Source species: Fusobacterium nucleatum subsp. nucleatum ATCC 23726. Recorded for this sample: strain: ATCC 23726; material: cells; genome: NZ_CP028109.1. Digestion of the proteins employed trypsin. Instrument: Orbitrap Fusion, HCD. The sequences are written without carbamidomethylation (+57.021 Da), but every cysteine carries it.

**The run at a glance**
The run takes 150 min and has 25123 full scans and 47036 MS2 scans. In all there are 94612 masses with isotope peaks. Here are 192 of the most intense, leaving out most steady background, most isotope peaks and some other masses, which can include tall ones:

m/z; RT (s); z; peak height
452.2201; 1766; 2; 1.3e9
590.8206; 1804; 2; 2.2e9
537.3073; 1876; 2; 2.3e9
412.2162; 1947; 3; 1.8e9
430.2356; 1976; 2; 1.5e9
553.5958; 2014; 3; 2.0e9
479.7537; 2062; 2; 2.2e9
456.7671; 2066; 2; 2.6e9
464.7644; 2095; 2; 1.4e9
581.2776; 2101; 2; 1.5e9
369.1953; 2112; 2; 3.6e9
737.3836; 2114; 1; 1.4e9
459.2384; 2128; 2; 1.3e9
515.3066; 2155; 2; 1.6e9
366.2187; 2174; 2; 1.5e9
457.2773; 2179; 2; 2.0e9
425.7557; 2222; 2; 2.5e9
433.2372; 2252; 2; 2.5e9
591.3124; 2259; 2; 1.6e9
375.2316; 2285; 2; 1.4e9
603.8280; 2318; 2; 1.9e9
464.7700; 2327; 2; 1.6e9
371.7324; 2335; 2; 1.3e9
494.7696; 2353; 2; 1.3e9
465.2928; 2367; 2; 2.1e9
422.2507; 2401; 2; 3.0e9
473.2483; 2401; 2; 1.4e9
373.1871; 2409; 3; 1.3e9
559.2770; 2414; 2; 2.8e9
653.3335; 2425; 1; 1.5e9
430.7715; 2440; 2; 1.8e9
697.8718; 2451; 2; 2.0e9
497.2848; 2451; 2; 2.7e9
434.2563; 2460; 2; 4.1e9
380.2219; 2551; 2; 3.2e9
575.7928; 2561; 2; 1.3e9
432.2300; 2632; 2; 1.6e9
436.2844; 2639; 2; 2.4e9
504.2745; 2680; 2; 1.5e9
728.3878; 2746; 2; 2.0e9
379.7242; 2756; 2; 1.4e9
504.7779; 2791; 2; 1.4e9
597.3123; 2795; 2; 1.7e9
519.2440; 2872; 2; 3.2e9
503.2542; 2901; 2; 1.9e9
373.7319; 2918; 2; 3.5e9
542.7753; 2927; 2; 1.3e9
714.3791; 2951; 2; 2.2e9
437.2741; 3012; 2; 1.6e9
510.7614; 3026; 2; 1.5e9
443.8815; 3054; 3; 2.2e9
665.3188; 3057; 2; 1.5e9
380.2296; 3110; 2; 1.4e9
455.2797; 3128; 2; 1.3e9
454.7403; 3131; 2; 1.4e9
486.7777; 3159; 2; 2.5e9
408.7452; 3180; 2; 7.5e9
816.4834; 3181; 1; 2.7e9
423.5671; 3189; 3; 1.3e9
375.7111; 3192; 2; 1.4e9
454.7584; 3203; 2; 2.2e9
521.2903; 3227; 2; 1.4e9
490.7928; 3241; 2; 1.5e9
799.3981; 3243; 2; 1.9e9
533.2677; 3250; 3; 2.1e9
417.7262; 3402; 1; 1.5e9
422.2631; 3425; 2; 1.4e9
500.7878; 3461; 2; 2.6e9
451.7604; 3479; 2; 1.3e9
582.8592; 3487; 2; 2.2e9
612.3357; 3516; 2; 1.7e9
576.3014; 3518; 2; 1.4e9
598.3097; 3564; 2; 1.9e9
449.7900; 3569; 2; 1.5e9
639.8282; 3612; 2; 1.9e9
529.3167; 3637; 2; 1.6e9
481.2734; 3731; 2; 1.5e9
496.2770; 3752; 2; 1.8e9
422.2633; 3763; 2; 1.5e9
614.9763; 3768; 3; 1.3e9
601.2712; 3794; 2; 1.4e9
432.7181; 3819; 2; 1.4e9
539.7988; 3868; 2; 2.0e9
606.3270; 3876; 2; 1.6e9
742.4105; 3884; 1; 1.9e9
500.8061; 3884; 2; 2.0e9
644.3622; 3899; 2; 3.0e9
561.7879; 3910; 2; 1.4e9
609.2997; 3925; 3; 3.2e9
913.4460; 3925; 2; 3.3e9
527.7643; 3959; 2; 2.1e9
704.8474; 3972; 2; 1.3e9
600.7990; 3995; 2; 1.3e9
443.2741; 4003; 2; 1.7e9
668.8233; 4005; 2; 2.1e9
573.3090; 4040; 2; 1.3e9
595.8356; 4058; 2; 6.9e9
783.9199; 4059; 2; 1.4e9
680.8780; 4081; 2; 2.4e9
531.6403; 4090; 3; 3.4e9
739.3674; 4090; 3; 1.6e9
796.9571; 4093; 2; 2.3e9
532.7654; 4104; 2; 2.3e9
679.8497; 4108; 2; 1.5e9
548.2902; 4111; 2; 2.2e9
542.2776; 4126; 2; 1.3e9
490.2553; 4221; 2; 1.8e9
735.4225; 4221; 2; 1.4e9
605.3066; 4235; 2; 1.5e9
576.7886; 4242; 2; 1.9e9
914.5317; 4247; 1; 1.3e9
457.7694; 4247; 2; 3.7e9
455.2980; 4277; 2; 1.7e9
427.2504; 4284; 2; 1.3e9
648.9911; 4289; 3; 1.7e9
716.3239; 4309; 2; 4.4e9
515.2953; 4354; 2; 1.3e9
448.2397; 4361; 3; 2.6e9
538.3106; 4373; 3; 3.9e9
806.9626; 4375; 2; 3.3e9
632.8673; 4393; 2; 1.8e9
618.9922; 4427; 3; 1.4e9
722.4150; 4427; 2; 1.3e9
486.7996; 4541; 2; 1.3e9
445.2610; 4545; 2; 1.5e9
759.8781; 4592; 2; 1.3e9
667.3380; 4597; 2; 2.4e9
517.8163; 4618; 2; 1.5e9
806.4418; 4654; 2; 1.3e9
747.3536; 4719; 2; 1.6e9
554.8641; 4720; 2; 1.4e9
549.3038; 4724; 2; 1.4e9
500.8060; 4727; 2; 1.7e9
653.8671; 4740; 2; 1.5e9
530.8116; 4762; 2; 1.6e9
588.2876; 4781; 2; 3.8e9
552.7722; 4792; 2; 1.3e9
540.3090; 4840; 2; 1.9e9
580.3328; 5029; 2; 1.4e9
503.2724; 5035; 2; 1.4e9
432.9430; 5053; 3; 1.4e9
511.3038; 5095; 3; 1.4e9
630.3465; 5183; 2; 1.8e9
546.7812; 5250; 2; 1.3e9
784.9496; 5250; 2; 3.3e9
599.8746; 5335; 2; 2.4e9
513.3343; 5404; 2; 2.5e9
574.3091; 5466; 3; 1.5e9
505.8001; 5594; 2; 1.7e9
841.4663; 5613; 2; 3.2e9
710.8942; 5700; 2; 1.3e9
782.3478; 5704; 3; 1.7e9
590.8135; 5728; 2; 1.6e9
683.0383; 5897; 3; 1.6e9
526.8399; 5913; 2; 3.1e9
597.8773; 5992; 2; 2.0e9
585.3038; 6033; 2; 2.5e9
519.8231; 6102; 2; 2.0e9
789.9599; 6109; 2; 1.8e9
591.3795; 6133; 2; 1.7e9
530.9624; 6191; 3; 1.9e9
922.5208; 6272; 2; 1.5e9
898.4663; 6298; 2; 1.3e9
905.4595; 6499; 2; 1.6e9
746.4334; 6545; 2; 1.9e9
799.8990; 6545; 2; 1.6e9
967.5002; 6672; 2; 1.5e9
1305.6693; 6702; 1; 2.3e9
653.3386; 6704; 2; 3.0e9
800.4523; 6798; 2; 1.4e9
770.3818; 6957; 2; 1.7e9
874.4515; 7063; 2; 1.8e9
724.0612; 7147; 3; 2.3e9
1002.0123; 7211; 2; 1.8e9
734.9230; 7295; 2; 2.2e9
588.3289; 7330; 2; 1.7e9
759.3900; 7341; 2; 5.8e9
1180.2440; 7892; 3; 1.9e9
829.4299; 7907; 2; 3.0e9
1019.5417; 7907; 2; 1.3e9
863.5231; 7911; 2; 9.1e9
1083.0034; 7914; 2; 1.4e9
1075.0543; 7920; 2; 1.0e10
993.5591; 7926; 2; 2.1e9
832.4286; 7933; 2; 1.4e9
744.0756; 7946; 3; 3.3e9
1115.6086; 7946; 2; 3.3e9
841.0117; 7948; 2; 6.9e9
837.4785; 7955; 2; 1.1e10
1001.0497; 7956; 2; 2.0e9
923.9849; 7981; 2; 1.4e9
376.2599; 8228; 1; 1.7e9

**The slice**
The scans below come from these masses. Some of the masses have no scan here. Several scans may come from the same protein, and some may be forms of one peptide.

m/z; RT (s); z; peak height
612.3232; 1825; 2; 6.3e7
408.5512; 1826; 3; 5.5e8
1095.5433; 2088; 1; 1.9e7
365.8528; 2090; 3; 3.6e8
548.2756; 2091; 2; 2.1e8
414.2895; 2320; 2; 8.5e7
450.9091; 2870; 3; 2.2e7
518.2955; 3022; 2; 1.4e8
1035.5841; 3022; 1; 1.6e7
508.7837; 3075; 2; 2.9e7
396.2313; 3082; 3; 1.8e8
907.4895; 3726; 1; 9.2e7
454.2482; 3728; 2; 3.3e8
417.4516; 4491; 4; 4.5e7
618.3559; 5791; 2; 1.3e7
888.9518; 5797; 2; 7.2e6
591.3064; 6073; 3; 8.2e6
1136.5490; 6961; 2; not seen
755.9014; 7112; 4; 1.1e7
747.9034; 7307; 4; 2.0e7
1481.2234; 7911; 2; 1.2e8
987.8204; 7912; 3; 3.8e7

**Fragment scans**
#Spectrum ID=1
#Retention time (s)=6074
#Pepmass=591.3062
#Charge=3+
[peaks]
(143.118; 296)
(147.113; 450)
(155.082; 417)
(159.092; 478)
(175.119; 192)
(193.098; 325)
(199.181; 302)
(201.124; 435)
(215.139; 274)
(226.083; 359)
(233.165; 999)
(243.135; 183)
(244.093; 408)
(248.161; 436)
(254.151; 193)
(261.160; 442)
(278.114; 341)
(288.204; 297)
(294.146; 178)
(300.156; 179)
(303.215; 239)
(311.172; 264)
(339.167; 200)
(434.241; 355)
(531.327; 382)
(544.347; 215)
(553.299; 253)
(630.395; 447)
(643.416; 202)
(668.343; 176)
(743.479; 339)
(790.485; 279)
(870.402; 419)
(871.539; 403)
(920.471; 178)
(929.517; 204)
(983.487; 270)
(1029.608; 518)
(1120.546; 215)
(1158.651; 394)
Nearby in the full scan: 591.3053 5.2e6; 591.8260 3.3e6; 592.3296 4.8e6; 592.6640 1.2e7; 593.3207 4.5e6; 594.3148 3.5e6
Interpretation: PGVEGLVHISDFSWTK
Estimated probability: 99%
Protein: 4-hydroxy-3-methylbut-2-enyl diphosphate reductase (ispH, Q8RI52)
Interpreted peaks: 147.113 = y1, 248.161 = y2, 434.241 = y3, 668.343 = y5, 870.402 = y7, 983.487 = y8, 1120.546 = y9, 155.082 = b2, 254.151 = b3, 553.299 = b6, 300.156 = internal EGL, 159.092 = imm W

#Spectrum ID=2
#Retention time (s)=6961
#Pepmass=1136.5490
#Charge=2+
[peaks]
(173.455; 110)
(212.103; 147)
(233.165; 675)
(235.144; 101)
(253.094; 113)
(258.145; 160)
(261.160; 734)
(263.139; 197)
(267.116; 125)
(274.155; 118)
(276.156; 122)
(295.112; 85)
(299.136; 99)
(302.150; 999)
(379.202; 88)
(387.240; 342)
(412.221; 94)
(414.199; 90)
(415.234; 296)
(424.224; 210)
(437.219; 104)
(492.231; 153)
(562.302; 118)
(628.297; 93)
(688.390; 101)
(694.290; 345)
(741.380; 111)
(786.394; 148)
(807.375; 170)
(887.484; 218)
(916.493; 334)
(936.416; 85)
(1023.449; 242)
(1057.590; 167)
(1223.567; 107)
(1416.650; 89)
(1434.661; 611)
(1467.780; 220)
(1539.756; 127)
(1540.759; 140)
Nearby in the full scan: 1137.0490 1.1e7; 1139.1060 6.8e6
Interpretation: FLYPGFLPNSLSEISDSEEK
Estimated probability: 99%
Protein: 4-hydroxy-3-methylbut-2-enyl diphosphate reductase (ispH, Q8RI52)
Interpreted peaks: 276.156 = y2, 492.231 = y4, 694.290 = y6, 807.375 = y7, 936.416 = y8, 1023.449 = y9, 1223.567 = y11, 1434.661 = y13, 261.160 = b2, 424.224 = b3, 258.145 = y2-H2O, 1416.650 = y13-H2O, 233.165 = a2, 212.103 = internal PN, 299.136 = internal PNS, 302.150 = internal PGF, 412.221 = internal LPNS, 415.234 = internal PGFL, 628.297 = internal PNSLSE

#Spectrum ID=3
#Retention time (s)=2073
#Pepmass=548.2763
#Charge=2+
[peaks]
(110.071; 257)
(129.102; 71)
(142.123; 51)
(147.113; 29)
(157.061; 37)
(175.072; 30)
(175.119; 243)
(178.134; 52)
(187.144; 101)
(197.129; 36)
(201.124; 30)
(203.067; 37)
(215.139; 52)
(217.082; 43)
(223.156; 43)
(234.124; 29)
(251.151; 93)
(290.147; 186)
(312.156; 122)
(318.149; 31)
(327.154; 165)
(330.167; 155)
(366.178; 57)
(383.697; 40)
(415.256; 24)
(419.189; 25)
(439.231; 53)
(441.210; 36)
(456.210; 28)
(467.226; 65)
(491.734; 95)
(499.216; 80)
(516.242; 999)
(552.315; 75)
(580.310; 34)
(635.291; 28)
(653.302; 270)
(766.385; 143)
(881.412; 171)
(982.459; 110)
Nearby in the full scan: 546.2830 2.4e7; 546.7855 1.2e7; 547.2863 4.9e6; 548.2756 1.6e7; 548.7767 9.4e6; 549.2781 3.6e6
Interpretation: ITDLHPEDR
Estimated probability: 99%
Protein: 4-hydroxy-3-methylbut-2-enyl diphosphate reductase (ispH, Q8RI52)
Interpreted peaks: 175.119 = y1, 290.147 = y2, 419.189 = y3, 516.242 = y4, 653.302 = y5, 327.154 = y5^2+, 766.385 = y6, 383.697 = y6^2+, 881.412 = y7, 441.210 = y7^2+, 982.459 = y8, 491.734 = y8^2+, 215.139 = b2, 330.167 = b3, 580.310 = b5, 499.216 = y4-NH3, 635.291 = y5-H2O, 318.149 = y5-H2O^2+, 197.129 = b2-H2O, 312.156 = b3-H2O, 187.144 = a2, 552.315 = a5, 217.082 = internal TD, 223.156 = internal LH-CO, 251.151 = internal LH, 366.178 = internal DLH, 467.226 = internal TDLH, 110.071 = imm H

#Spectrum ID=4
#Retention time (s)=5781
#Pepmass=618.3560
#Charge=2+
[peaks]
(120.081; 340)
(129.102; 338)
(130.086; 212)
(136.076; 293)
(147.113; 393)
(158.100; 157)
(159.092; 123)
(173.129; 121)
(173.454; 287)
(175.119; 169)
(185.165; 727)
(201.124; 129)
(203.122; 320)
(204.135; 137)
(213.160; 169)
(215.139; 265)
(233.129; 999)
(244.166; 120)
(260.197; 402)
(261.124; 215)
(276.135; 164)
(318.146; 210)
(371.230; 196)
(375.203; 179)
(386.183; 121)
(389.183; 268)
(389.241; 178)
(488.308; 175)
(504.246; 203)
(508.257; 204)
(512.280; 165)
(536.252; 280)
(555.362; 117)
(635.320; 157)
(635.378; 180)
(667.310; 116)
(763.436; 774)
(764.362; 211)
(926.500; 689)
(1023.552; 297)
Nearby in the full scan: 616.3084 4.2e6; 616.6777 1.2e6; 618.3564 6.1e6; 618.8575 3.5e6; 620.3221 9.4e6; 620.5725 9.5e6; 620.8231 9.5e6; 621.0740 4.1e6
Interpretation: VLPYGAFVEIK
Estimated probability: 99%
Protein: 4-hydroxy-3-methylbut-2-enyl diphosphate reductase (ispH, Q8RI52)
Interpreted peaks: 147.113 = y1, 260.197 = y2, 389.241 = y3, 488.308 = y4, 635.378 = y5, 763.436 = y7, 926.500 = y8, 1023.552 = y9, 512.280 = y9^2+, 213.160 = b2, 129.102 = y1-H2O, 130.086 = y1-NH3, 371.230 = y3-H2O, 185.165 = a2, 233.129 = internal PY-CO, 261.124 = internal PY, 276.135 = internal GAF, 318.146 = internal PYG, 375.203 = internal GAFV, 389.183 = internal PYGA, 536.252 = internal PYGAF, 635.320 = internal PYGAFV, 120.081 = imm F, 136.076 = imm Y

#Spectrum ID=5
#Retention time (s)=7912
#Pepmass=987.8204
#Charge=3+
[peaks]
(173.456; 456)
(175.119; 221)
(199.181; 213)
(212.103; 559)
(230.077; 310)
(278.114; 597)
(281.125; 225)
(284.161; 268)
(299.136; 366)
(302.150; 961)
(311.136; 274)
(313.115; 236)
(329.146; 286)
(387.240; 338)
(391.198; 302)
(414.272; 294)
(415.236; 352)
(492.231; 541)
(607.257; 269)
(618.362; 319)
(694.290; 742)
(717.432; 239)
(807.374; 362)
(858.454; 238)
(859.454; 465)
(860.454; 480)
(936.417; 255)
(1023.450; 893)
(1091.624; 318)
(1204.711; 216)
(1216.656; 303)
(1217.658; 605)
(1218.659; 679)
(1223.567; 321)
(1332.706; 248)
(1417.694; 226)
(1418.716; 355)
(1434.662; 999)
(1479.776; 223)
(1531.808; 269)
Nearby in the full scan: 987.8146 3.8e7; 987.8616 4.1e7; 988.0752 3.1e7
Compared with scan 2, the neutral mass is about 689.36 Da heavier. The peaks in common include that scan's y4, y6, y7, y8, y9, y11 and y13.
Interpretation: GGYLVEAFLYPGFLPNSLSEISDSEEK
Estimated probability: 90%
Protein: 4-hydroxy-3-methylbut-2-enyl diphosphate reductase (ispH, Q8RI52)
Interpreted peaks: 492.231 = y4, 607.257 = y5, 694.290 = y6, 807.374 = y7, 936.417 = y8, 1023.450 = y9, 1223.567 = y11, 1434.662 = y13, 278.114 = b3, 391.198 = b4, 281.125 = internal PNS-H2O, 299.136 = internal PNS, 302.150 = internal PGF, 415.236 = internal PGFL
Probably co-isolated: LIDNNSIIFNIVGFGPLK (2+, m/z 987.56): 414.272 = y4, 618.362 = y6, 717.432 = y7, 1091.624 = y10, 1204.711 = y11

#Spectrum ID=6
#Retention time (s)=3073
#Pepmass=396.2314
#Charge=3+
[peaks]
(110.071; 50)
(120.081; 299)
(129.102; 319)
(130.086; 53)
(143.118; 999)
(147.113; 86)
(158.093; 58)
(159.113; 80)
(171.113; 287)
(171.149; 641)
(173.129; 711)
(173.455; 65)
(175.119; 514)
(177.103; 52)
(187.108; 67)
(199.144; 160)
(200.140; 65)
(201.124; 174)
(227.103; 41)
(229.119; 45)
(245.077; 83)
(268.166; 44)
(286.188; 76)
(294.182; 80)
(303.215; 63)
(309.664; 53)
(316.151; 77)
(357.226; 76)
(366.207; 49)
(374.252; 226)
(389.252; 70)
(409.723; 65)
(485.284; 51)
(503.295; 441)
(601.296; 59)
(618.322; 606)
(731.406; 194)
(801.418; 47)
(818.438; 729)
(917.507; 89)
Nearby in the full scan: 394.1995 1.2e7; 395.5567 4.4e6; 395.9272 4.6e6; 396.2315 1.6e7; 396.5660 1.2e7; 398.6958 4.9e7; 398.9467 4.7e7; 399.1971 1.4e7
Interpretation: AVVVSLDEAKR
Estimated probability: 99%
Protein: 4-hydroxy-3-methylbut-2-enyl diphosphate reductase (ispH, Q8RI52)
Interpreted peaks: 175.119 = y1, 303.215 = y2, 374.252 = y3, 503.295 = y4, 618.322 = y5, 309.664 = y5^2+, 731.406 = y6, 366.207 = y6^2+, 818.438 = y7, 409.723 = y7^2+, 917.507 = y8, 171.113 = b2, 158.093 = y1-NH3, 286.188 = y2-NH3, 357.226 = y3-NH3, 485.284 = y4-H2O, 601.296 = y5-NH3, 801.418 = y7-NH3, 143.118 = a2, 159.113 = internal VS-CO, 171.149 = internal VV-CO, 173.129 = internal SL-CO, 187.108 = internal VS, 199.144 = internal VV, 200.140 = internal AK, 201.124 = internal SL, 229.119 = internal LD, 245.077 = internal DE, 316.151 = internal SLD

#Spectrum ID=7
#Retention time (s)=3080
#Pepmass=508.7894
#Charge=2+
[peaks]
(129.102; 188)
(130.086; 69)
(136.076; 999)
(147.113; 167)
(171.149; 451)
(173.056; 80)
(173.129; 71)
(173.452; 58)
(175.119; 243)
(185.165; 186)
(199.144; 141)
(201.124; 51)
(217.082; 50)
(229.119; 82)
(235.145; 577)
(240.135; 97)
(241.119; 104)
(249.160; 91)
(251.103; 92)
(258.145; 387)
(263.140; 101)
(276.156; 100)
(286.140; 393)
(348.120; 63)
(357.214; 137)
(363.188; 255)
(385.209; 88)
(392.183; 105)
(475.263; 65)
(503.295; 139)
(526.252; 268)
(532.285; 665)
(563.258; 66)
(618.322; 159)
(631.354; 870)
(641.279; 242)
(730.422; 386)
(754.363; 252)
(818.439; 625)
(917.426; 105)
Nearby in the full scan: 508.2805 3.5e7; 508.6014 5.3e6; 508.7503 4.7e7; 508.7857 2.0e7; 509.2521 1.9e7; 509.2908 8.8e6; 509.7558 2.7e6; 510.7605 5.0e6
Compared with scan 6, this peptide measures about 170.11 Da lighter. The peaks in common include scan 6's y1, y4, y5 and y7.
Interpretation: VVSLDEAKR
Estimated probability: 98%
Protein: 4-hydroxy-3-methylbut-2-enyl diphosphate reductase (ispH, Q8RI52)
Interpreted peaks: 175.119 = y1, 503.295 = y4, 618.322 = y5, 818.439 = y7, 199.144 = b2, 171.149 = a2

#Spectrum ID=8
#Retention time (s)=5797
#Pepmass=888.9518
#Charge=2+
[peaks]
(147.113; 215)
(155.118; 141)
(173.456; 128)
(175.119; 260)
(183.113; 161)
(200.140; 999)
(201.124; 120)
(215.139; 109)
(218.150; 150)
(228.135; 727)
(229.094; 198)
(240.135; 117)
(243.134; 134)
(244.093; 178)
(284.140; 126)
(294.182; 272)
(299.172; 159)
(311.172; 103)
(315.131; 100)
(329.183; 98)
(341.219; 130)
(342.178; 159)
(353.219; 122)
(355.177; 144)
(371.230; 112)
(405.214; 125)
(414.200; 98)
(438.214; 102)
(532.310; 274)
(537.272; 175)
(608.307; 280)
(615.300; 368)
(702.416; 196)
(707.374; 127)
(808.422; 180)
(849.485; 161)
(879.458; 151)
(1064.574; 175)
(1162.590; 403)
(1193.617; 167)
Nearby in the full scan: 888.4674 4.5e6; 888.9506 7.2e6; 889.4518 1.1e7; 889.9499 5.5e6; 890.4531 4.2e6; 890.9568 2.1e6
Interpretation: KLEEDPWATVANEFK
Estimated probability: 90%
Protein: 4-hydroxy-3-methylbut-2-enyl diphosphate reductase (ispH, Q8RI52)
Interpreted peaks: 147.113 = y1, 294.182 = y2, 537.272 = y4, 608.307 = y5, 707.374 = y6, 808.422 = y7, 879.458 = y8, 1162.590 = y10, 371.230 = b3, 615.300 = b5, 405.214 = y3-H2O, 353.219 = b3-H2O, 315.131 = internal ANE, 355.177 = internal PWA, 414.200 = internal VANE

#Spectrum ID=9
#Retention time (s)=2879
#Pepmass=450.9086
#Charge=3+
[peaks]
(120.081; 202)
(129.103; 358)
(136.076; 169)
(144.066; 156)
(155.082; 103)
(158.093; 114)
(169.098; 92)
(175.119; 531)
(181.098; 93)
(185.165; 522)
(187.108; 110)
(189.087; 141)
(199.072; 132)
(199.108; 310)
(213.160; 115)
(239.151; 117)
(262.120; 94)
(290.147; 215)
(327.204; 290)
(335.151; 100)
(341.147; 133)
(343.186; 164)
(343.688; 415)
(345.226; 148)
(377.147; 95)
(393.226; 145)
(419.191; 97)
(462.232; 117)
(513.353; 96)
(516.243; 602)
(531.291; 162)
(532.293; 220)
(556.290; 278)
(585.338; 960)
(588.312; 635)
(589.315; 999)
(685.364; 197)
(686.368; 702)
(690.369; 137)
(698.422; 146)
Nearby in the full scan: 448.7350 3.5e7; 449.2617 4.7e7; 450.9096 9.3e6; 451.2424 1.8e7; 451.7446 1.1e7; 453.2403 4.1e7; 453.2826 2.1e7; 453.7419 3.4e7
Relative to scan 3, this peptide measures about 255.17 Da heavier. The peaks in common include scan 3's y1, y2, y3 and y4. Moved by the same mass: scan 3's b3 to 585.338 (b5 here).
Interpretation: VRITDLHPEDR
Estimated probability: 99%
Protein: 4-hydroxy-3-methylbut-2-enyl diphosphate reductase (ispH, Q8RI52)
Interpreted peaks: 175.119 = y1, 290.147 = y2, 419.191 = y3, 516.243 = y4, 585.338 = b5, 698.422 = b6, 531.291 = b9^2+, 158.093 = y1-NH3, 239.151 = b2-NH3, 120.081 = b2-NH3^2+

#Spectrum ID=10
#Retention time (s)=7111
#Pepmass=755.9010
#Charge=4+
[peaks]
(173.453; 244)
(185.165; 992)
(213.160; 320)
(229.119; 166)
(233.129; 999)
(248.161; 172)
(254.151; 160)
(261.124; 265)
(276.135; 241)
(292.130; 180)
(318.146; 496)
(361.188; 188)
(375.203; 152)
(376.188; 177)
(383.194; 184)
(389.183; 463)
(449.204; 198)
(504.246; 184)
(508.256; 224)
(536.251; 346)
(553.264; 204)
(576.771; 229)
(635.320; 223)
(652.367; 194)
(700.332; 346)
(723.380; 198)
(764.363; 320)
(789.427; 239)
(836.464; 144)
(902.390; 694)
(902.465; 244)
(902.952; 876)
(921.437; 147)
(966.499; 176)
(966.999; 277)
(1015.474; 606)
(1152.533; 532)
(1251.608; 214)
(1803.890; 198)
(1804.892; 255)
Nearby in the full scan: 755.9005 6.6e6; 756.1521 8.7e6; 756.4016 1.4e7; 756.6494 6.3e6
Interpretation: VLPYGAFVEIKPGVEGLVHISDFSW[Dioxidation]TK
Estimated probability: 40%
Protein: 4-hydroxy-3-methylbut-2-enyl diphosphate reductase (ispH, Q8RI52), if the peptide is right
Interpreted peaks: 248.161 = y2, 553.264 = y4, 700.332 = y5, 902.390 = y7, 1015.474 = y8, 1152.533 = y9, 576.771 = y9^2+, 1251.608 = y10, 1803.890 = y16, 966.499 = y17^2+, 213.160 = b2, 449.204 = y3-NH3, 185.165 = a2, 229.119 = internal VE, 233.129 = internal PY-CO, 254.151 = internal PGV, 261.124 = internal PY, 276.135 = internal GAF, 292.130 = internal YGA, 318.146 = internal PYG, 375.203 = internal GAFV, 376.188 = internal FVE, 383.194 = internal PGVE, 389.183 = internal PYGA, 536.251 = internal PYGAF, 635.320 = internal PYGAFV, 966.999 = y17^2+ iso1, 1804.892 = y16 iso1

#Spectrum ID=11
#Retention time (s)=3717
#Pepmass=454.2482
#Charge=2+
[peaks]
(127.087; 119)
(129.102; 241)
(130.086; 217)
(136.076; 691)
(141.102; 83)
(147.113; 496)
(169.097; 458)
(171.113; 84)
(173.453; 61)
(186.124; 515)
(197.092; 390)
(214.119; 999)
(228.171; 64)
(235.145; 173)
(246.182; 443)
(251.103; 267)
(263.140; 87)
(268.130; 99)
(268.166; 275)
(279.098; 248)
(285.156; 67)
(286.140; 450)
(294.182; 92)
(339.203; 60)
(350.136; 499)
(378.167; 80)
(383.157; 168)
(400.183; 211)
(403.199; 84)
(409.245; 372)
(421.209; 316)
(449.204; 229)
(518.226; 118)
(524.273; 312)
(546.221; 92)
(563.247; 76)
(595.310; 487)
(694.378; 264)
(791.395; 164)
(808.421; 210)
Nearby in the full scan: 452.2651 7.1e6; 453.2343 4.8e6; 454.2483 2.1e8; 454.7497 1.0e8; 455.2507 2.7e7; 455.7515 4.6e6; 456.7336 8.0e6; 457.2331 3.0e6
Interpretation: VNVADYVK
Estimated probability: 99%
Protein: 4-hydroxy-3-methylbut-2-enyl diphosphate reductase (ispH, Q8RI52)
Interpreted peaks: 147.113 = y1, 246.182 = y2, 409.245 = y3, 524.273 = y4, 595.310 = y5, 694.378 = y6, 808.421 = y7, 214.119 = b2, 129.102 = y1-H2O, 130.086 = y1-NH3, 228.171 = y2-H2O, 791.395 = y7-NH3, 197.092 = b2-NH3, 186.124 = a2, 171.113 = internal VA, 235.145 = internal YV-CO, 251.103 = internal DY-CO, 263.140 = internal YV, 279.098 = internal DY, 285.156 = internal NVA, 286.140 = internal VAD, 350.136 = internal ADY, 378.167 = internal DYV, 400.183 = internal NVAD, 449.204 = internal VADY, 136.076 = imm Y

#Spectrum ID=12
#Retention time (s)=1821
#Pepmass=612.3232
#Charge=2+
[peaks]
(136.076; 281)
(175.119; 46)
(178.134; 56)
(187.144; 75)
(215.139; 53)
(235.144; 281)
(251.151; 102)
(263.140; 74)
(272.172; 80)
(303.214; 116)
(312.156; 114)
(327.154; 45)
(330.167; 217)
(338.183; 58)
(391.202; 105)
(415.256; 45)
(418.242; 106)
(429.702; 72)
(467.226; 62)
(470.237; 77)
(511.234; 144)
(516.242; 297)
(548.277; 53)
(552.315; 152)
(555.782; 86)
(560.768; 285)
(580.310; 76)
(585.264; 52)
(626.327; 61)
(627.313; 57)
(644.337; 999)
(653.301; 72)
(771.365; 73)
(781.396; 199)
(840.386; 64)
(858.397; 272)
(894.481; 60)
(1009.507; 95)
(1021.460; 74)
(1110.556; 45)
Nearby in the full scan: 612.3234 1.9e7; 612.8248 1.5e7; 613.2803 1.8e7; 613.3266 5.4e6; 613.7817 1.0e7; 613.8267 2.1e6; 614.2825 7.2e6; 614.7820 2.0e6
Compared with scan 3, this peptide measures about 128.09 Da heavier. The peaks in common include scan 3's b2, b3 and b5. Shifted by that mass, divided by the ion's charge: that scan's y1 to 303.214 (y2 here), y2 to 418.242 (y3 here), y4 to 644.337 (y5 here), y5 to 781.396 (y6 here), y5^2+ to 391.202 (y6^2+ here).
Interpretation: ITDLHPEDRK
Estimated probability: 99%
Protein: 4-hydroxy-3-methylbut-2-enyl diphosphate reductase (ispH, Q8RI52)
Interpreted peaks: 303.214 = y2, 418.242 = y3, 644.337 = y5, 781.396 = y6, 391.202 = y6^2+, 894.481 = y7, 1009.507 = y8, 1110.556 = y9, 555.782 = y9^2+, 215.139 = b2, 330.167 = b3, 580.310 = b5, 626.327 = y5-H2O, 627.313 = y5-NH3, 312.156 = b3-H2O, 187.144 = a2, 552.315 = a5, 251.151 = internal LH, 467.226 = internal TDLH

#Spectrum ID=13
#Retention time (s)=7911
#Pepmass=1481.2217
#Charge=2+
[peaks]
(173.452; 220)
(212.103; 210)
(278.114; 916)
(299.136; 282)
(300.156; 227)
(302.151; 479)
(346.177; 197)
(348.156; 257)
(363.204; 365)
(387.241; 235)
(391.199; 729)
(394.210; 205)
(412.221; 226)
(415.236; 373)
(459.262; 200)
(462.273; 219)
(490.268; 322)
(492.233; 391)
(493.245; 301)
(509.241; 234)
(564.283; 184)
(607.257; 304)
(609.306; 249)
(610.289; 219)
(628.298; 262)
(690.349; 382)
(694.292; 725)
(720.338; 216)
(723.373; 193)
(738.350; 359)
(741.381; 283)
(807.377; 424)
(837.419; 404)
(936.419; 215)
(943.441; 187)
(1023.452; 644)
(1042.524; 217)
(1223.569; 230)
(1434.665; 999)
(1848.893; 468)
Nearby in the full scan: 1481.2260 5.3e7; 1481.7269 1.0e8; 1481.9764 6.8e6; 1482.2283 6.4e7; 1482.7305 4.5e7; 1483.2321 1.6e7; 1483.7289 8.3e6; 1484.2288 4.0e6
Same neutral mass as scan 5, at another charge and at about the same time. Shared peaks include that scan's y4, y5, y6, y7, y8, y9, y11 and y13.
Interpretation: GGYLVEAFLYPGFLPNSLSEISDSEEK
Estimated probability: 99%
Protein: 4-hydroxy-3-methylbut-2-enyl diphosphate reductase (ispH, Q8RI52)
Interpreted peaks: 492.233 = y4, 607.257 = y5, 694.292 = y6, 807.377 = y7, 936.419 = y8, 1023.452 = y9, 1223.569 = y11, 1434.665 = y13, 1848.893 = y17, 278.114 = b3, 391.199 = b4, 490.268 = b5, 690.349 = b7, 837.419 = b8, 363.204 = a4, 462.273 = a5, 212.103 = internal PN, 299.136 = internal PNS, 300.156 = internal VEA, 302.151 = internal PGF, 348.156 = internal EAF, 412.221 = internal LPNS, 415.236 = internal PGFL, 628.298 = internal PNSLSE

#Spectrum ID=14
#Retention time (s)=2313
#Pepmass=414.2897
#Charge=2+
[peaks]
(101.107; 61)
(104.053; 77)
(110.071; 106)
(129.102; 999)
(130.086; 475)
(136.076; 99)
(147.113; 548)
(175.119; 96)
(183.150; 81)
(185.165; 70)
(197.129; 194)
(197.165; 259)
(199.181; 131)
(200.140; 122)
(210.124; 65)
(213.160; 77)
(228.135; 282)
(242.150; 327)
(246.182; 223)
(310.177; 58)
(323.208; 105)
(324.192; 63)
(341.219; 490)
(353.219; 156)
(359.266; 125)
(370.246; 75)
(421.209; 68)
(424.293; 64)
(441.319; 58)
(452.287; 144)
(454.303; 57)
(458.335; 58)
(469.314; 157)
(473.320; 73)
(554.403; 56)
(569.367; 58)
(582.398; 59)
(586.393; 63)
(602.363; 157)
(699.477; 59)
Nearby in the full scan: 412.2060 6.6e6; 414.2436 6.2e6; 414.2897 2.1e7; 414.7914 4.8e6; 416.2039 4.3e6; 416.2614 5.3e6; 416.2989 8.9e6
Interpretation: KIQVIVK
Estimated probability: 99%
Protein: 4-hydroxy-3-methylbut-2-enyl diphosphate reductase (ispH, Q8RI52)
Interpreted peaks: 147.113 = y1, 246.182 = y2, 359.266 = y3, 458.335 = y4, 586.393 = y5, 699.477 = y6, 370.246 = b3, 469.314 = b4, 582.398 = b5, 129.102 = y1-H2O, 130.086 = y1-NH3, 569.367 = y5-NH3, 353.219 = b3-NH3, 452.287 = b4-NH3, 101.107 = a1, 441.319 = a4, 554.403 = a5, 341.219 = internal IQV, 454.303 = internal IQVI

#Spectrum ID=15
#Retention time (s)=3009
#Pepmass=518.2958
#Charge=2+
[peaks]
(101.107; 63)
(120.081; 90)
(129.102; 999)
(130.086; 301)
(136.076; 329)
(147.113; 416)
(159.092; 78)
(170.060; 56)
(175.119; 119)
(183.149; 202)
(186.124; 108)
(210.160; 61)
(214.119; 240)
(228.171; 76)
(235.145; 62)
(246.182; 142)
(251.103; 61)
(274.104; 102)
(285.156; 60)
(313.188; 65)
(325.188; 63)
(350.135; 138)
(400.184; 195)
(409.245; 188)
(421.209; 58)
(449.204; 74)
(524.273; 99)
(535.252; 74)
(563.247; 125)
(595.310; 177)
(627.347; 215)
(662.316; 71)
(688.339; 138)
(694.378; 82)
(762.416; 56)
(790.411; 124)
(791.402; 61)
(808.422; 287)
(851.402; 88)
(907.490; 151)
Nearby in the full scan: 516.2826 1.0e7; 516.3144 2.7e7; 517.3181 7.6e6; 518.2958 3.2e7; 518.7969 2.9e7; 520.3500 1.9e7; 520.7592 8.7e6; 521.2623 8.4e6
Against scan 11, this peptide measures about 128.10 Da heavier. Recurring here: scan 11's y1, y2, y3, y4, y5, y6 and y7.
Interpretation: KVNVADYVK
Estimated probability: 99%
Protein: 4-hydroxy-3-methylbut-2-enyl diphosphate reductase (ispH, Q8RI52)
Interpreted peaks: 147.113 = y1, 246.182 = y2, 409.245 = y3, 524.273 = y4, 595.310 = y5, 694.378 = y6, 808.422 = y7, 907.490 = y8, 228.171 = b2, 627.347 = b6, 790.411 = b7, 129.102 = y1-H2O, 130.086 = y1-NH3, 791.402 = y7-NH3, 210.160 = b2-H2O, 325.188 = b3-NH3, 101.107 = a1, 762.416 = a7, 186.124 = internal VN-CO, 214.119 = internal VN, 285.156 = internal NVA, 313.188 = internal VNV, 350.135 = internal ADY, 400.184 = internal NVAD, 449.204 = internal VADY, 136.076 = imm Y

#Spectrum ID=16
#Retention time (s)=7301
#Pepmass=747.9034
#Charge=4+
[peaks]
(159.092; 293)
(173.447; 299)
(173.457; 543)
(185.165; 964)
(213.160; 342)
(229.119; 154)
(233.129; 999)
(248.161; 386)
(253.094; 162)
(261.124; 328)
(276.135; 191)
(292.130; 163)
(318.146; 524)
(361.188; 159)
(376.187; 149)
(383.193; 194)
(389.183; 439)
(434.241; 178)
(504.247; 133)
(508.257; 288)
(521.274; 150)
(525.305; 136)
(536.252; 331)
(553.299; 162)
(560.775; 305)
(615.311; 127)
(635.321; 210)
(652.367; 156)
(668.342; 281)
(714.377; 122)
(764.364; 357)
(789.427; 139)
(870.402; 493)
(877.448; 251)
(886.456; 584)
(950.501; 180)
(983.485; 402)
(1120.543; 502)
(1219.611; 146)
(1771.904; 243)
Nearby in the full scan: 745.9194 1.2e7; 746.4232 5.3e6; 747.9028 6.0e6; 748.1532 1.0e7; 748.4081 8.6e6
Relative to scan 1, the neutral mass is about 1216.69 Da heavier. Shared peaks include scan 1's y2, y3, y5, y7, y8 and y9.
Interpretation: VLPYGAFVEIKPGVEGLVHISDFSWTK
Estimated probability: 90%
Protein: 4-hydroxy-3-methylbut-2-enyl diphosphate reductase (ispH, Q8RI52)
Interpreted peaks: 248.161 = y2, 434.241 = y3, 521.274 = y4, 668.342 = y5, 870.402 = y7, 983.485 = y8, 1120.543 = y9, 560.775 = y9^2+, 1219.611 = y10, 1771.904 = y16, 886.456 = y16^2+, 950.501 = y17^2+, 213.160 = b2, 504.247 = y4-NH3, 877.448 = y16-H2O^2+, 185.165 = a2, 229.119 = internal VE, 233.129 = internal PY-CO, 261.124 = internal PY, 276.135 = internal GAF, 292.130 = internal YGA, 318.146 = internal PYG, 376.187 = internal FVE, 383.193 = internal PGVE, 389.183 = internal PYGA, 536.252 = internal PYGAF, 553.299 = internal PGVEGL, 635.321 = internal PYGAFV, 159.092 = imm W

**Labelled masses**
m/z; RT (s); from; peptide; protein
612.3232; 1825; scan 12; ITDLHPEDRK; ispH
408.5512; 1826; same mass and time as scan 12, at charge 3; ITDLHPEDRK; ispH
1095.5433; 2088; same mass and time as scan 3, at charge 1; ITDLHPEDR; ispH
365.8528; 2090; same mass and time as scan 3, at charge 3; ITDLHPEDR; ispH
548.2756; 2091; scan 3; ITDLHPEDR; ispH
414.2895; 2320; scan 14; KIQVIVK; ispH
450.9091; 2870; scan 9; VRITDLHPEDR; ispH
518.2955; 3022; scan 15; KVNVADYVK; ispH
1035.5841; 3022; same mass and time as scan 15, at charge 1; KVNVADYVK; ispH
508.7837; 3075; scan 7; VVSLDEAKR; ispH
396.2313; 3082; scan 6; AVVVSLDEAKR; ispH
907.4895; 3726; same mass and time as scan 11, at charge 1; VNVADYVK; ispH
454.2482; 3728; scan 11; VNVADYVK; ispH
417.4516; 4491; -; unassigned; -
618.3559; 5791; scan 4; VLPYGAFVEIK; ispH
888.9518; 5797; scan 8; KLEEDPWATVANEFK; ispH
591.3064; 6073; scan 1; PGVEGLVHISDFSWTK; ispH
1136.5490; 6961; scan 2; FLYPGFLPNSLSEISDSEEK; ispH
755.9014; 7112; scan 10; VLPYGAFVEIKPGVEGLVHISDFSW[Dioxidation]TK (only a guess); ispH, if the peptide is right
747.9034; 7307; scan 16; VLPYGAFVEIKPGVEGLVHISDFSWTK; ispH
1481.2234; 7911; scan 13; GGYLVEAFLYPGFLPNSLSEISDSEEK; ispH
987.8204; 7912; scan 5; GGYLVEAFLYPGFLPNSLSEISDSEEK; ispH

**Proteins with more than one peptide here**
- Scans 1, 2, 3, 4, 5, 6, 7, 8, 9, 11, 12, 13, 14, 15 and 16: 14 peptides of 4-hydroxy-3-methylbut-2-enyl diphosphate reductase (ispH, Q8RI52). These scans cover residues 404-430, 435-441, 528-538, 546-560, 572-598, 600-608 and 615-626 of its 827 residues. Scan 10 may belong here too.